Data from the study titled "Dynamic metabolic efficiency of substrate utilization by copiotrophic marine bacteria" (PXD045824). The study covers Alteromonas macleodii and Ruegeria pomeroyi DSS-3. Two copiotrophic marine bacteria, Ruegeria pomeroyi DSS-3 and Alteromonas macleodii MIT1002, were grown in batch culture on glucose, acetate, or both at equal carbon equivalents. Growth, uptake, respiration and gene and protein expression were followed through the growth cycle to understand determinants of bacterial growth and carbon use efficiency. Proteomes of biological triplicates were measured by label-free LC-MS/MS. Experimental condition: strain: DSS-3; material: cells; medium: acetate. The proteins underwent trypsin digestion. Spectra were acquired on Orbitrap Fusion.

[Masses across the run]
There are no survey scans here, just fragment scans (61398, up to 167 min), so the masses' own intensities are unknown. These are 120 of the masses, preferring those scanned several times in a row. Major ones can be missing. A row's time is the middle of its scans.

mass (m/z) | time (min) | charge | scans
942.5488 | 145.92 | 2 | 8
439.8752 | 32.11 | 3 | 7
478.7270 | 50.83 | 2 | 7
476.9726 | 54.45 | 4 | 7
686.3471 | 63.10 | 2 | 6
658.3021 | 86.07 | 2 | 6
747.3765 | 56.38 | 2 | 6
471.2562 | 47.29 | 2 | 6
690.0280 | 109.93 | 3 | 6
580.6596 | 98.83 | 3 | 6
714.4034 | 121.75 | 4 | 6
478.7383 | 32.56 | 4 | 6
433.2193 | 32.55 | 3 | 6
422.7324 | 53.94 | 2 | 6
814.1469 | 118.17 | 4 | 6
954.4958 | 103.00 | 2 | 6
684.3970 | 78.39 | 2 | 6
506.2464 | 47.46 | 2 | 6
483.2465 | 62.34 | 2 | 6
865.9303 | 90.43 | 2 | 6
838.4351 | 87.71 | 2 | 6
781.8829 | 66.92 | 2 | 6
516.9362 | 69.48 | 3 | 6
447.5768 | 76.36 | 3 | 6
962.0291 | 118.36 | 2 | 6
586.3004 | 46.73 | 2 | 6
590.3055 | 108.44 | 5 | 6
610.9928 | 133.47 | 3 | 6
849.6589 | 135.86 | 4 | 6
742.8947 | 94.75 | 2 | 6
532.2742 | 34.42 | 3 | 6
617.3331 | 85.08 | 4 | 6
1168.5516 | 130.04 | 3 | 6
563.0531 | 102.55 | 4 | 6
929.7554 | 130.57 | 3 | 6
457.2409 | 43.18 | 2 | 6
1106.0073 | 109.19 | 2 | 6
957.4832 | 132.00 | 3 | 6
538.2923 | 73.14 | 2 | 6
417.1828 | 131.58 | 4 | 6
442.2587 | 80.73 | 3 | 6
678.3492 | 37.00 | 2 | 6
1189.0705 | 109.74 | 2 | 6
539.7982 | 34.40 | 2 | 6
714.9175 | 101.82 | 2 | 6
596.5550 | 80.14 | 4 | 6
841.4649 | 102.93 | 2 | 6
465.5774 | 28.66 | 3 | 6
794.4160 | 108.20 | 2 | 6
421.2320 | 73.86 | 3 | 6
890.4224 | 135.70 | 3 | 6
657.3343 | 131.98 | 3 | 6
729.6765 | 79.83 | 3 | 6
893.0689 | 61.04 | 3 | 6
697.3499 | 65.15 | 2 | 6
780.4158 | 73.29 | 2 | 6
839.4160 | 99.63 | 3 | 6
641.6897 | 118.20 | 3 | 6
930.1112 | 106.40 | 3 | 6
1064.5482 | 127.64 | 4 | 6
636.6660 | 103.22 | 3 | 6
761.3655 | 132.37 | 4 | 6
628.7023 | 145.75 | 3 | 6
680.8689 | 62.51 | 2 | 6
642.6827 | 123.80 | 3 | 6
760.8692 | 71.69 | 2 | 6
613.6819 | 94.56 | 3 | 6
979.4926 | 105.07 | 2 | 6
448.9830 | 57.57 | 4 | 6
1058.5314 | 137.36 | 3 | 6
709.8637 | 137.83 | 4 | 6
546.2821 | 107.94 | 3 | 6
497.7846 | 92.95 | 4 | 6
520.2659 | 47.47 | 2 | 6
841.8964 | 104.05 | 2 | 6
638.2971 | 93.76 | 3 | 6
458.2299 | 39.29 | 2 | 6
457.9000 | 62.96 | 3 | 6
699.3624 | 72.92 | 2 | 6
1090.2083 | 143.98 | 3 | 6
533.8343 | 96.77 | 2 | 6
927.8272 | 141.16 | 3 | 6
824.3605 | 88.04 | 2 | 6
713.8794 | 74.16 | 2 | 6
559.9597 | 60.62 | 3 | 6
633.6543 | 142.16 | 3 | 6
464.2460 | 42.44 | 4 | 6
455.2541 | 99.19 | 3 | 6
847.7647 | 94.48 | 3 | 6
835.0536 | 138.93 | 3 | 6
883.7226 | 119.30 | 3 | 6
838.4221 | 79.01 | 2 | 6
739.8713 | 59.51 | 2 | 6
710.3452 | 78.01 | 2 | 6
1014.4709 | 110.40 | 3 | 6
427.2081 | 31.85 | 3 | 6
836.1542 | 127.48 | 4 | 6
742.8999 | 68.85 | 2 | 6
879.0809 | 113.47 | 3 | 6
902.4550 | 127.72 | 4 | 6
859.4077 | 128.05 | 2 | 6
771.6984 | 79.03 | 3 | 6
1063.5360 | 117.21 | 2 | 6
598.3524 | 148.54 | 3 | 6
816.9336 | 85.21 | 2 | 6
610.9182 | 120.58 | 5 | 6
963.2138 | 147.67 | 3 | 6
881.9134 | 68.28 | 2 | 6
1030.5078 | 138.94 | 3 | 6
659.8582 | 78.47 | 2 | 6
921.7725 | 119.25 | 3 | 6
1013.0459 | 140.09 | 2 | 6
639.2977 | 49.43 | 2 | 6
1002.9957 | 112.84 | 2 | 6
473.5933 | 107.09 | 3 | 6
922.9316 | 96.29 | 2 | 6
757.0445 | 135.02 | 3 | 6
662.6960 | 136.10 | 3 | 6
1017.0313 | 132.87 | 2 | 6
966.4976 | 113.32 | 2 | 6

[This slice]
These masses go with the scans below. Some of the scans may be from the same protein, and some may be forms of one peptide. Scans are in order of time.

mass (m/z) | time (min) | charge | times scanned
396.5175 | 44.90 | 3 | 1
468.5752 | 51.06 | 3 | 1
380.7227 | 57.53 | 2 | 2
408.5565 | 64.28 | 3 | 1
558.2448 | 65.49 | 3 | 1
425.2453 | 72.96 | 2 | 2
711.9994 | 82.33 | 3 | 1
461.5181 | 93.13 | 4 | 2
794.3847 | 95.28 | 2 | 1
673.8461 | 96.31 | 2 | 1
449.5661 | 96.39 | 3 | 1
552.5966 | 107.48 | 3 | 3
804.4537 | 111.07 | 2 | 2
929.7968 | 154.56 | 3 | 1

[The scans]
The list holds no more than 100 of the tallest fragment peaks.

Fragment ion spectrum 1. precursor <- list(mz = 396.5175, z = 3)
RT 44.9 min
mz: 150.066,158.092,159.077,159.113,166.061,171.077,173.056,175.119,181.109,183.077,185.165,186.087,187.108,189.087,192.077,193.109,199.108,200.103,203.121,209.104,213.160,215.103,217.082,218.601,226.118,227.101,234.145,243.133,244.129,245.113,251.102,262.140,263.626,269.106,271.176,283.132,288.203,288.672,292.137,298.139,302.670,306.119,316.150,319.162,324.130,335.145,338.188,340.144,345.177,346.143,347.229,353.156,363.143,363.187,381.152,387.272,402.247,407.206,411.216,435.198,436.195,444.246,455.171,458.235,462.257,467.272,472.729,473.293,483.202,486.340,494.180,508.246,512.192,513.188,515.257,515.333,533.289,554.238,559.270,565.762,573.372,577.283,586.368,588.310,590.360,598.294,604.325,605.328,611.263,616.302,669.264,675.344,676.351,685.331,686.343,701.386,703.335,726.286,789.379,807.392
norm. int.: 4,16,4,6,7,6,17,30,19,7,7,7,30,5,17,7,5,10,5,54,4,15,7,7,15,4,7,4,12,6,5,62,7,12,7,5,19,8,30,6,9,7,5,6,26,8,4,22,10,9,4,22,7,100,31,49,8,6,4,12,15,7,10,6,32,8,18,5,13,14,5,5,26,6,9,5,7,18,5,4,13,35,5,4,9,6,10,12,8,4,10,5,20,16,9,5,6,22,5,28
Fragment ions: y2 262.140 | y3 363.187 | y4 462.257 | y5 577.283 | y6 676.351 | y7 807.392 | y8²⁺ 472.729 | y9²⁺ 508.246 | y10²⁺ 565.762 | b2 173.056 | b4 381.152 | b5 512.192 | b6 611.263 | b7 726.286 | y2-H2O 244.129 | y2-NH3 245.113 | y3-H2O 345.177 | y4-H2O 444.246 | y5-H2O 559.270 | y7-H2O 789.379 | b4-H2O 363.143 | b5-H2O 494.180 | a4 353.156 | int DVT-H2O 298.139 | int DVT 316.150 | int DAH 324.130 | int AHM 340.144 | int MVD 346.143 | int DAHM 455.171 | int HMVD 483.202
Rank 1: GDAHMVDVTDK (confidence 0.99)
Probably mixed in: ARTEGTSVVLR/3 at m/z 396.89, with y1 175.119 | y2 288.203 | y3 387.272 | b4 458.235 | y4 486.340 | b5 515.257 | y5 573.372 | b6 616.302 | b7 703.335

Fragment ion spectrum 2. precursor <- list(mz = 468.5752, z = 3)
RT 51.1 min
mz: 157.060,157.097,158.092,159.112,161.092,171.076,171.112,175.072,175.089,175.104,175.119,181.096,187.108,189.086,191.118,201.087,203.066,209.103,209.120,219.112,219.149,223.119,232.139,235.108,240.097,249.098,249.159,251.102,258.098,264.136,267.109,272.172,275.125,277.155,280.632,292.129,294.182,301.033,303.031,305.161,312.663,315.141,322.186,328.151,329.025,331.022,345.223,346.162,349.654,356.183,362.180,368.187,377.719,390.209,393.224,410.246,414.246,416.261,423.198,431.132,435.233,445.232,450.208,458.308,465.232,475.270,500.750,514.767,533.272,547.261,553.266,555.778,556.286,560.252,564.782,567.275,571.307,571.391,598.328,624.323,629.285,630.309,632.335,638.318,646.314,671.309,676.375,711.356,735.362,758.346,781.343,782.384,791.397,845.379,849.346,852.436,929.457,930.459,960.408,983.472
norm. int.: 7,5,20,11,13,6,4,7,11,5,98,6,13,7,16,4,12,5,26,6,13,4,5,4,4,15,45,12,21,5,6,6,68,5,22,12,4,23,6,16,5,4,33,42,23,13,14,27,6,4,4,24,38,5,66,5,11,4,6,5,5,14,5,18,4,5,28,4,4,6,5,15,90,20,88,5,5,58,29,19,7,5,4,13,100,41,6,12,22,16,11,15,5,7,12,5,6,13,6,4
Fragment ions: y1 175.119 | y4 390.209 | y5²⁺ 264.136 | y6 624.323 | y6²⁺ 312.663 | y7 711.356 | y7²⁺ 356.183 | y8 782.384 | y9 929.457 | y9²⁺ 465.232 | y10²⁺ 514.767 | b2 189.086 | y1-NH3 158.092 | b2-H2O 171.076 | a2 161.092 | y9 iso1 930.459
Rank 1: TSSVVFASPHSGAR via the M+1 peak (confidence 0.90)

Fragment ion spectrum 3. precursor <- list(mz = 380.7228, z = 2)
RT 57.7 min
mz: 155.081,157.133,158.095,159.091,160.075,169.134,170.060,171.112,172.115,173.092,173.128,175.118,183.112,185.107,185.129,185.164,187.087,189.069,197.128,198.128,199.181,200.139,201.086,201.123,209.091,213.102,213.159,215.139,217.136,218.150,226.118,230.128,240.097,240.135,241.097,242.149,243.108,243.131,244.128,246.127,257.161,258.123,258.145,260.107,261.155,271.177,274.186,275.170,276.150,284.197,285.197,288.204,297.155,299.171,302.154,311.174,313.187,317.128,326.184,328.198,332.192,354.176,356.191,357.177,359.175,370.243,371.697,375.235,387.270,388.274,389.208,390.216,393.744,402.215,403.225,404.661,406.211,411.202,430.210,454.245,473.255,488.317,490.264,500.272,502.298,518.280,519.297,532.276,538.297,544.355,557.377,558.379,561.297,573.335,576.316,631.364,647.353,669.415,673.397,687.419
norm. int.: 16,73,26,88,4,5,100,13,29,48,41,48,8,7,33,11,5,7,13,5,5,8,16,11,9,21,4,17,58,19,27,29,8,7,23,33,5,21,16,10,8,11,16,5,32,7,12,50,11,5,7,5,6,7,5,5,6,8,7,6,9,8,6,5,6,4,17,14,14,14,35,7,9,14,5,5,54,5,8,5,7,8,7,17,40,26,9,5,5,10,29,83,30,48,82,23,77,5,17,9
Fragment ions: y2 218.150 | y3 275.170 | y4 406.211 | y5 519.297 | y6 576.316 | y7 647.353 | b2 185.129 | b3 242.149 | y2-H2O 200.139 | y2-NH3 201.123 | y3-H2O 257.161 | y3-NH3 258.145 | a2 157.133 | int MGA 260.107 | int GIM 302.154 | int GIMG 359.175
Rank 1: LAGIMGAK (confidence 0.99)

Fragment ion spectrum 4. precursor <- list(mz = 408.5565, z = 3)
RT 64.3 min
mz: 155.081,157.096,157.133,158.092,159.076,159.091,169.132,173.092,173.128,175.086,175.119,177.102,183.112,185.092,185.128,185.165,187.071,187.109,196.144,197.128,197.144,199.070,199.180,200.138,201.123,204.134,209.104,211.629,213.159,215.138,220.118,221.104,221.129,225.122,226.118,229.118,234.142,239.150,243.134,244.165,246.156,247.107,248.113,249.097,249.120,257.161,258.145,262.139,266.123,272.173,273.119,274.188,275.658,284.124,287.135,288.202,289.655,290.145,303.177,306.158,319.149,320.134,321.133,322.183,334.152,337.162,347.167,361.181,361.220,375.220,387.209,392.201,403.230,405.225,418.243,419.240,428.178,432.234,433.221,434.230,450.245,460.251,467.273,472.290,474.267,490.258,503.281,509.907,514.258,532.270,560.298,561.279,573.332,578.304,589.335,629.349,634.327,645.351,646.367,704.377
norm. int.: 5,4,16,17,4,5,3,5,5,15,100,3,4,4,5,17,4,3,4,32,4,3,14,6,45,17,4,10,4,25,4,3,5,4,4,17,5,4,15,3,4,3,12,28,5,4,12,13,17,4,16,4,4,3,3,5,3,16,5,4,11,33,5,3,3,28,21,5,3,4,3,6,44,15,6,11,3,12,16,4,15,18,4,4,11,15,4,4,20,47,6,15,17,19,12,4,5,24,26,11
Fragment ions: y1 175.119 | y2 290.145 | y3 403.230 | y4 532.270 | y5 645.351 | y6²⁺ 387.209 | b2 266.123 | b3 337.162 | b4 450.245 | b5 578.304 | b5²⁺ 289.655 | y1-NH3 158.092 | y2-NH3 273.119 | y4-H2O 514.258 | b2-H2O 248.113 | b2-NH3 249.097 | b3-H2O 319.149 | b3-NH3 320.134 | b4-H2O 432.234 | b4-NH3 433.221 | b5-H2O 560.298 | b5-NH3 561.279 | int AI-CO 157.133 | int AI 185.128 | int ID-CO 201.123 | int HA 209.104 | int IE-CO 215.138 | int IE-H2O 225.122 | int ID 229.118 | int IE 243.134
Rank 1: QHAIQIEIDR via the M+1 peak (confidence 0.99)

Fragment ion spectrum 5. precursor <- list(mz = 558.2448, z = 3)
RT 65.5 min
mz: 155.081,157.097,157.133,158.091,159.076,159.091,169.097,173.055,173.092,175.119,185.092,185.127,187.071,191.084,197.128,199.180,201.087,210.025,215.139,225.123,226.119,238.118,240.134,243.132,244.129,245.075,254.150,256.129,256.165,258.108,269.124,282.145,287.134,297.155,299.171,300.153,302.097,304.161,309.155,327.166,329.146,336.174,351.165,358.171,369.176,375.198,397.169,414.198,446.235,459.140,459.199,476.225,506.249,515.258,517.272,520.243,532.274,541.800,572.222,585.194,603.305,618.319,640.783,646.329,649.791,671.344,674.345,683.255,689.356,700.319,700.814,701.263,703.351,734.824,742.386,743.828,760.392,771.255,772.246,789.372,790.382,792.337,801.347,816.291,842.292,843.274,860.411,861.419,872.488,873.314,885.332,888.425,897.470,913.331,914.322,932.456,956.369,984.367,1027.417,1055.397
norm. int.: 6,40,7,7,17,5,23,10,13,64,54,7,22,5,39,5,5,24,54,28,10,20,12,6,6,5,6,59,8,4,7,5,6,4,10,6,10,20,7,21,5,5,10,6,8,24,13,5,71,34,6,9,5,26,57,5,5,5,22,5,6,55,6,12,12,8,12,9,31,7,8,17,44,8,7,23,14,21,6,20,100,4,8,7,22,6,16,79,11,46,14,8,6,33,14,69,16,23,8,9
Fragment ions: no ion series assigned
Rank 1: no reliable match
Several fragments fit a peptide of similar m/z: AALADAALDER/2 at m/z 558.29, with y1 175.119 | b3 256.165 | y2 304.161 | y4 532.274 | y5 603.305 | y6 674.345 | y7 789.372 | y8 860.411

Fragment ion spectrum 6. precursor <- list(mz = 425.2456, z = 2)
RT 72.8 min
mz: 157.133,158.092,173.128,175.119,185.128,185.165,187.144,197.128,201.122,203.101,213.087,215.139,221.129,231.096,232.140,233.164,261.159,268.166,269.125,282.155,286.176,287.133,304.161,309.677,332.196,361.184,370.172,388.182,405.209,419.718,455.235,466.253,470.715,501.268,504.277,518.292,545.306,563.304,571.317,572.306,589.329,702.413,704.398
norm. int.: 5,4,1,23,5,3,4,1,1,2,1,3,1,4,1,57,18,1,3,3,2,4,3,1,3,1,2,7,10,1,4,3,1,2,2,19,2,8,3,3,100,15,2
Fragment ions: y1 175.119 | y2 304.161 | y3 405.209 | y4 518.292 | y5 589.329 | y6 702.413 | b2 261.159 | b3 332.196 | y1-NH3 158.092 | y2-NH3 287.133 | y3-NH3 388.182 | y4-NH3 501.268 | y5-H2O 571.317 | y5-NH3 572.306 | a2 233.164 | int LA-CO 157.133 | int LA 185.128 | int LT-CO 187.144 | int LT-H2O 197.128 | int TE-CO 203.101 | int TE-H2O 213.087 | int LT 215.139 | int TE 231.096 | int ALT-H2O 268.166 | int ALT 286.176
Rank 1: FLALTER (confidence 0.99)

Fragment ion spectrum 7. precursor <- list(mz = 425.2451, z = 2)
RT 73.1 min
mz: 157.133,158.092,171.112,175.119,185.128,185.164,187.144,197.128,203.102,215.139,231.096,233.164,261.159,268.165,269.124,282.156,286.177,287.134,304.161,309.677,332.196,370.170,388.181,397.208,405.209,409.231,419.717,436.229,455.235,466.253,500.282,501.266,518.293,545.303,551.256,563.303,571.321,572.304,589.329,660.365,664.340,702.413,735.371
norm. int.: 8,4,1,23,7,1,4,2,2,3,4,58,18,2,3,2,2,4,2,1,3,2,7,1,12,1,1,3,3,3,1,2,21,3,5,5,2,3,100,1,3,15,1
The same precursor as scan 6 and at about the same time. Shared peaks include that scan's b2, b3, y1, y2, y3, y4, y5 and y6.
Fragment ions: y1 175.119 | y2 304.161 | y3 405.209 | y4 518.293 | y5 589.329 | y6 702.413 | b2 261.159 | b3 332.196 | y1-NH3 158.092 | y2-NH3 287.134 | y3-NH3 388.181 | y4-H2O 500.282 | y4-NH3 501.266 | y5-H2O 571.321 | y5-NH3 572.304 | a2 233.164 | int LA-CO 157.133 | int LA 185.128 | int LT-CO 187.144 | int LT-H2O 197.128 | int TE-CO 203.102 | int LT 215.139 | int TE 231.096 | int ALT-H2O 268.165 | int ALT 286.177
Rank 1: FLALTER (confidence 0.99)

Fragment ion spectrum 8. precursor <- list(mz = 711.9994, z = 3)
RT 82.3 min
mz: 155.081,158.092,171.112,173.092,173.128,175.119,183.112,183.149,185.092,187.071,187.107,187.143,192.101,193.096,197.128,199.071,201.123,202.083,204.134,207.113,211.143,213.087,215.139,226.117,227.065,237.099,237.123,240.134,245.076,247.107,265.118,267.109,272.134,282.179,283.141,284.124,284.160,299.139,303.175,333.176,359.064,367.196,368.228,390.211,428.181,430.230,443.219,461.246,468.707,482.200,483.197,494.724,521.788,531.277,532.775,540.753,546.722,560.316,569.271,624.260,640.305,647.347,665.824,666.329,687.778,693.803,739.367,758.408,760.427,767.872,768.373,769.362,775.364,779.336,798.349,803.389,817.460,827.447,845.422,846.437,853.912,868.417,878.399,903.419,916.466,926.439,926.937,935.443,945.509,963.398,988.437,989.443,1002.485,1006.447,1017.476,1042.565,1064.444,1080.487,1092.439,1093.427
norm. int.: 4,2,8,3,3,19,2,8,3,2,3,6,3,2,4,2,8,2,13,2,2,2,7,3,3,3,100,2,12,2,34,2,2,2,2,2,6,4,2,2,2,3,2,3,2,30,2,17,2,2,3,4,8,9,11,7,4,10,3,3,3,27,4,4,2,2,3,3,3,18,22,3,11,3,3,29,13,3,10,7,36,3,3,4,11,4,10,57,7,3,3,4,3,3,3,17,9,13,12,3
Fragment ions: no ion series assigned
Rank 1: unknown
Several fragments fit a peptide of similar m/z: ISTLGM[+15.9949]GENSPIASNLTPEGK/3 at m/z 711.35, with b2 201.123 | y2 204.134 | y3 333.176 | y4 430.230 | y5 531.277 | y7 758.408 | b10 1006.447

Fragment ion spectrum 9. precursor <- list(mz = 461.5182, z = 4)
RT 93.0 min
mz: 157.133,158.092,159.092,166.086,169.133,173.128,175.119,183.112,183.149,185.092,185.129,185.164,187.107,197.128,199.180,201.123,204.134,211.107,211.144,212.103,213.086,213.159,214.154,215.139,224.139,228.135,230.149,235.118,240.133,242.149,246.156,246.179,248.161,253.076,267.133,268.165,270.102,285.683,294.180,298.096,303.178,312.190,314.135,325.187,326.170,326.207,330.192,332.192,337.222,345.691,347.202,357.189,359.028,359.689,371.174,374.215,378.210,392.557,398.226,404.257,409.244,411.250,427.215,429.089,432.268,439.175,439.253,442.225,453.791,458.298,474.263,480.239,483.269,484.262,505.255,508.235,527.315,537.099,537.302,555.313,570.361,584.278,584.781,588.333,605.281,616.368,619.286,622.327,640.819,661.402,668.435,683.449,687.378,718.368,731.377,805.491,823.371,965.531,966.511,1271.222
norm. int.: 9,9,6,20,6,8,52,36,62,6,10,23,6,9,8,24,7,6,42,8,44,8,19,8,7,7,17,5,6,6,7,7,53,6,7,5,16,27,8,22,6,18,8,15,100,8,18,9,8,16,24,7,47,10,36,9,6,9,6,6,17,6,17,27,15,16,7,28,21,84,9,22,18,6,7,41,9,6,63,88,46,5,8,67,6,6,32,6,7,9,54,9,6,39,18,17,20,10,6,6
Fragment ions: y2 248.161 | y4 458.298 | y6 668.435 | y7 805.491 | y8 965.531 | y8²⁺ 483.269 | y10²⁺ 588.333 | y10³⁺ 392.557 | b2 230.149 | b4 442.225 | b5 555.313 | y6-NH3²⁺ 326.207 | y8-H2O²⁺ 474.263 | b5-H2O 537.302 | a5 527.315 | int PLT-H2O 294.180 | int PLT 312.190 | int TPD 314.135 | int PDL 326.170 | int PLC[+57.0215] 371.174 | int TPDL 427.215 | int PDLI 439.253 | int PLC[+57.0215]H 508.235 | int PLC[+57.0215]HPL 718.368
Rank 1: KTPDLIPLC[+57.0215]HPLPLTK (confidence 0.99)

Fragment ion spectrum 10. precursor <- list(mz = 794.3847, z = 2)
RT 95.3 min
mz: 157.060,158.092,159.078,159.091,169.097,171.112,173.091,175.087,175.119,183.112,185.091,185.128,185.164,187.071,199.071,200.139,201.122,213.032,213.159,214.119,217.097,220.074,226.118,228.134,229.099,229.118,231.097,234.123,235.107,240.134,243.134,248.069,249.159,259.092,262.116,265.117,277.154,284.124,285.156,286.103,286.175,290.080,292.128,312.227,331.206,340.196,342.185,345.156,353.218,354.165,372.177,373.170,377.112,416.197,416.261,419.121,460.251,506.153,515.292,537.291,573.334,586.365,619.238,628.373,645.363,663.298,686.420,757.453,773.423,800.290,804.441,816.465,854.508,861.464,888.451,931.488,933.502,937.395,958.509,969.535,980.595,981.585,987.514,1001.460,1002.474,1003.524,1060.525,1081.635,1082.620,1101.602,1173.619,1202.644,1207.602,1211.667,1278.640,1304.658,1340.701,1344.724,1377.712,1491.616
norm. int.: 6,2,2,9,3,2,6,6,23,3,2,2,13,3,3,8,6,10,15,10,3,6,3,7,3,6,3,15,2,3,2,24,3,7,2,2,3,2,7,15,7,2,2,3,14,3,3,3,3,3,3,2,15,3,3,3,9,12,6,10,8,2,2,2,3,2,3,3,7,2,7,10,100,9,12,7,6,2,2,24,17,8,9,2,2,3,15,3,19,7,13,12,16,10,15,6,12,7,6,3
Fragment ions: y1 175.119 | y3 331.206 | y4 460.251 | y5 573.334 | y6 686.420 | y7 757.453 | y8 854.508 | y9 969.535 | y10 1082.620 | y11 1211.667 | y12 1340.701 | b2 248.069 | b3 377.112 | b4 506.153 | b5 619.238 | y1-NH3 158.092 | a2 220.074 | int DPA 284.124 | int EEL-H2O 354.165 | int EEL 372.177 | int C[+57.0215]EE 419.121
Rank 1: SC[+57.0215]EELDPALIEGVR (confidence 0.99)

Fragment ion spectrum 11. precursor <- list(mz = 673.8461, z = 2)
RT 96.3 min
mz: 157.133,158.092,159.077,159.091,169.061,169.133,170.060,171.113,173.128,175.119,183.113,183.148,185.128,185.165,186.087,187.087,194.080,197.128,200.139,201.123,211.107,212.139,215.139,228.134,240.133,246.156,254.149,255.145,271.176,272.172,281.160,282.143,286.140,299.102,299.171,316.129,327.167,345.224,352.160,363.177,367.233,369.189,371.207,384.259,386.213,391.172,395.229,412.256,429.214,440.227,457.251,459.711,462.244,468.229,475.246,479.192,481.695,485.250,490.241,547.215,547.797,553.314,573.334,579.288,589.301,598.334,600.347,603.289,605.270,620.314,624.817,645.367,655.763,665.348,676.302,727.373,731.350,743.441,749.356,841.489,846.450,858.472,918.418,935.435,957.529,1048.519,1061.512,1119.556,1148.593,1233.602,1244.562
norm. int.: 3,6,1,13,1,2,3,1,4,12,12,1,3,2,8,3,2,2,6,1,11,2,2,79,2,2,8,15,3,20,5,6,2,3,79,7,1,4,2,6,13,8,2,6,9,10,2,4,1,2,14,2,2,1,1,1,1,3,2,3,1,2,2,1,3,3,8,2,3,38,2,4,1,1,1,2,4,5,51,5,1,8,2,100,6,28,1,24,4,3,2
Fragment ions: y1 175.119 | y2 272.172 | y3 386.213 | y4 457.251 | y5 620.314 | y6 749.356 | y7 935.435 | y8 1048.519 | y9 1119.556 | y10 1233.602 | b2 228.134 | b3 299.171 | b4 412.256 | b5 598.334 | b6 727.373 | y1-NH3 158.092 | y2-NH3 255.145 | y3-NH3 369.189 | y4-NH3 440.227 | y5-NH3 603.289 | y6-H2O 731.350 | y7-NH3²⁺ 459.711 | b2-NH3 211.107 | b3-H2O 281.160 | b3-NH3 282.143 | b4-NH3 395.229 | a2 200.139 | a3 271.176 | a4 384.259 | int AL-CO 157.133 | int AL 185.128 | int NA 186.087 | int WE 316.129 | int ALW 371.207 | int LWE 429.214 | int WEY 479.192 | int NALW 485.250 | immonium W 159.091
Rank 1: LNALWEYANPR (confidence 0.99)

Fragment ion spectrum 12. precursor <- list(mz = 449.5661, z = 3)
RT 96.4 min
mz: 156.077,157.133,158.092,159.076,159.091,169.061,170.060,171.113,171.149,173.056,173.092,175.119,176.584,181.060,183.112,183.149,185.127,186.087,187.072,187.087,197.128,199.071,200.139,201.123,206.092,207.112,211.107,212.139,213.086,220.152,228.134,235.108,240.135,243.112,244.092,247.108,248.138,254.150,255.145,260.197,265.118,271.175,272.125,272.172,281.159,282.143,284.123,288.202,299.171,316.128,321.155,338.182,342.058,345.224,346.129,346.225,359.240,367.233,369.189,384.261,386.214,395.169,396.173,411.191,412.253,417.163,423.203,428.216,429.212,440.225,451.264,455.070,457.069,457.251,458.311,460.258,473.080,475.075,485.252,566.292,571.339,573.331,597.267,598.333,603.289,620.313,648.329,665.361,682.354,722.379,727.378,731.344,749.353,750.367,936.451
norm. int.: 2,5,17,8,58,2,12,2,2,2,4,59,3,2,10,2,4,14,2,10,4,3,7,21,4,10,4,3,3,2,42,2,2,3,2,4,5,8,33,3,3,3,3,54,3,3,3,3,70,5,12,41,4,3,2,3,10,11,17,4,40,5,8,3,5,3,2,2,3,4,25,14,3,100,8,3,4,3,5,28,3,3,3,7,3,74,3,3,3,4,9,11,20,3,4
The same neutral mass as scan 11, at another charge and at about the same time. The peaks in common include that scan's b5, b6, y1, y2, y3, y4, y5 and y6.
Fragment ions: y1 175.119 | y2 272.172 | y3 386.214 | y4 457.251 | y5 620.313 | y6 749.353 | b2 228.134 | b3 299.171 | b4 412.253 | b5 598.333 | b6 727.378 | y1-NH3 158.092 | y2-NH3 255.145 | y3-NH3 369.189 | y4-NH3 440.225 | y5-NH3 603.289 | y6-H2O 731.344 | b2-NH3 211.107 | b3-H2O 281.159 | b3-NH3 282.143 | a2 200.139 | a3 271.175 | a4 384.261 | int AL-CO 157.133 | int AL 185.127 | int NA 186.087 | int YA-CO 207.112 | int YA 235.108 | int WE 316.128 | int LWE 429.212 | int NALW 485.252 | immonium W 159.091
Rank 1: LNALWEYANPR (confidence 0.99)

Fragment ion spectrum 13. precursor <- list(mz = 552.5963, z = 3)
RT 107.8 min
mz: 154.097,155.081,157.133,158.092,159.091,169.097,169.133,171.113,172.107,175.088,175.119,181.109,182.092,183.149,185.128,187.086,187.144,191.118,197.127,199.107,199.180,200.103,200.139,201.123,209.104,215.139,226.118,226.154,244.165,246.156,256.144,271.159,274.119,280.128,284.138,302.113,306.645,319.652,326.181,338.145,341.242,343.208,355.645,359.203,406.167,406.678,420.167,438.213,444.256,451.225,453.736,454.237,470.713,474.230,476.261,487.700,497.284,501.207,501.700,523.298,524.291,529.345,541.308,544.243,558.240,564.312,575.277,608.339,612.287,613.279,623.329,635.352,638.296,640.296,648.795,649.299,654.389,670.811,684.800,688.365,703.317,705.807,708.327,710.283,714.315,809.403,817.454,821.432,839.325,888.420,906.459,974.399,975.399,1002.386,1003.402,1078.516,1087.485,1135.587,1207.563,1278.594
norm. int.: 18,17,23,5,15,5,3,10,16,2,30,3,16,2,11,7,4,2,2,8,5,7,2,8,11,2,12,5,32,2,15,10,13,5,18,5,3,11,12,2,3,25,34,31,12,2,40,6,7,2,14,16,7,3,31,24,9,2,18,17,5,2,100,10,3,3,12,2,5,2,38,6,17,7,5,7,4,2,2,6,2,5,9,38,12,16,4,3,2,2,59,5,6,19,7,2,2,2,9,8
Fragment ions: no ion series assigned
Rank 1: none found

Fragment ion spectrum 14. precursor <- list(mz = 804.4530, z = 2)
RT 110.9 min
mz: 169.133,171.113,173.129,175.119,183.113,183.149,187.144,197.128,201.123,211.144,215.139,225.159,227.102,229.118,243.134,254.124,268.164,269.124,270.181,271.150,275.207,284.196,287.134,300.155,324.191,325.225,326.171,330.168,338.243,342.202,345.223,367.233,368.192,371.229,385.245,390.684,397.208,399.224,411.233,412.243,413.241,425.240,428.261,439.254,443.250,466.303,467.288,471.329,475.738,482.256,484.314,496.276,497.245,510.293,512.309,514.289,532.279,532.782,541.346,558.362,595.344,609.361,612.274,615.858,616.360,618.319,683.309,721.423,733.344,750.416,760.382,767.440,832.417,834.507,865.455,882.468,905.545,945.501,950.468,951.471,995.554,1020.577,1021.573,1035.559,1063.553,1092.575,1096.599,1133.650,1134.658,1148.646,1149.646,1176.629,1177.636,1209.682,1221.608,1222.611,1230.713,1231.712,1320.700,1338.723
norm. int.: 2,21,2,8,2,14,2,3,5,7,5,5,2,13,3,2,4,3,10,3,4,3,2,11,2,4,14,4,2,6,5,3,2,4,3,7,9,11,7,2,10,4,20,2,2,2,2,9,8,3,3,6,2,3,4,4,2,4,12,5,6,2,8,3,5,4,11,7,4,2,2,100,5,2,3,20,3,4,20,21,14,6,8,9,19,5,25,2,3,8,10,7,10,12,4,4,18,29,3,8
Fragment ions: y1 175.119 | y4 428.261 | y5 541.346 | y7 767.440 | y8 882.468 | y9 995.554 | y10 1096.599 | y11 1209.682 | y12 1338.723 | b2 171.113 | b3 270.181 | b4 399.224 | b5 512.309 | y4-NH3 411.233 | y7-NH3 750.416 | b6-H2O 595.344 | a4 371.229 | a5 484.314 | int LPG 268.164 | int AVE 300.155 | int VEL-H2O 324.191 | int LDP 326.171 | int TLD 330.168 | int VEL 342.202 | int LPGV 367.233 | int ELPG 397.208 | int AVEL 413.241 | int VELT 443.250
Rank 1: VAVELTLDPELPGVR (confidence 0.99)

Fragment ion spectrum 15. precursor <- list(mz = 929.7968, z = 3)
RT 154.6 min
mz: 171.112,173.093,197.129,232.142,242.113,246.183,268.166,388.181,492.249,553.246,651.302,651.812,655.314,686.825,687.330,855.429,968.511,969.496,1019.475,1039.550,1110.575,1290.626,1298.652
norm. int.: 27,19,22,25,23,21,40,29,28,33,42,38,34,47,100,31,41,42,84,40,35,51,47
Fragment ions: y2 246.183 | y4 492.249 | y5 655.314 | y7 855.429 | y8 968.511 | y9 1039.550 | y10 1110.575 | y12 1298.652 | b4 388.181 | b3-H2O 242.113
Rank 1: TTGQTGVEMEALTAVSTAALTVYDMVK (confidence 0.90)

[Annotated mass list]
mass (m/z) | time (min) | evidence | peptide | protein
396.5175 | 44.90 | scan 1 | GDAHMVDVTDK | moaC
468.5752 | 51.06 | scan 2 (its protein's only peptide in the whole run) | TSSVVFASPHSGAR via the M+1 peak | N-formylglutamate amidohydrolase family protein (Q5LNC9) (rests on one peptide)
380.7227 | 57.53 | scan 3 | LAGIMGAK | moaC
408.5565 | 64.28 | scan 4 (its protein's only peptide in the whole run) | QHAIQIEIDR via the M+1 peak | N-formylglutamate amidohydrolase family protein (Q5LNC9) (rests on one peptide)
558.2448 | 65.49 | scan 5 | unlabelled | -
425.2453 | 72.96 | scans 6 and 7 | FLALTER | ccmC
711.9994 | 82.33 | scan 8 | unlabelled | -
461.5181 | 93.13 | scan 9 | KTPDLIPLC[+57.0215]HPLPLTK | moaC
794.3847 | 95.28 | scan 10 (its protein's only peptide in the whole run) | SC[+57.0215]EELDPALIEGVR | N-formylglutamate amidohydrolase family protein (Q5LNC9) (rests on one peptide)
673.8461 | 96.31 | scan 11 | LNALWEYANPR | ccmC
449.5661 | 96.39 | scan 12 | LNALWEYANPR | ccmC
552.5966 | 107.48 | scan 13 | unlabelled | -
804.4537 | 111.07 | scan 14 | VAVELTLDPELPGVR | moaC
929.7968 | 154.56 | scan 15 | TTGQTGVEMEALTAVSTAALTVYDMVK | moaC

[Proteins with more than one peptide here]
- Scans 1, 3, 9, 14 and 15: 5 peptides of Cyclic pyranopterin monophosphate synthase (moaC, Q5LRH6). These scans cover residues 10-20, 59-97 and 104-130 of its 157 residues.
- Scans 2, 4 and 10: 3 peptides of N-formylglutamate amidohydrolase family protein (SPO3282, Q5LNC9). These scans cover residues 15-28, 81-94 and 235-244 of its 286 residues.
- Scans 6, 7, 11 and 12: 2 peptides of Heme exporter protein C (ccmC, Q5LR17). These scans cover residues 7-17 and 19-25 of its 257 residues.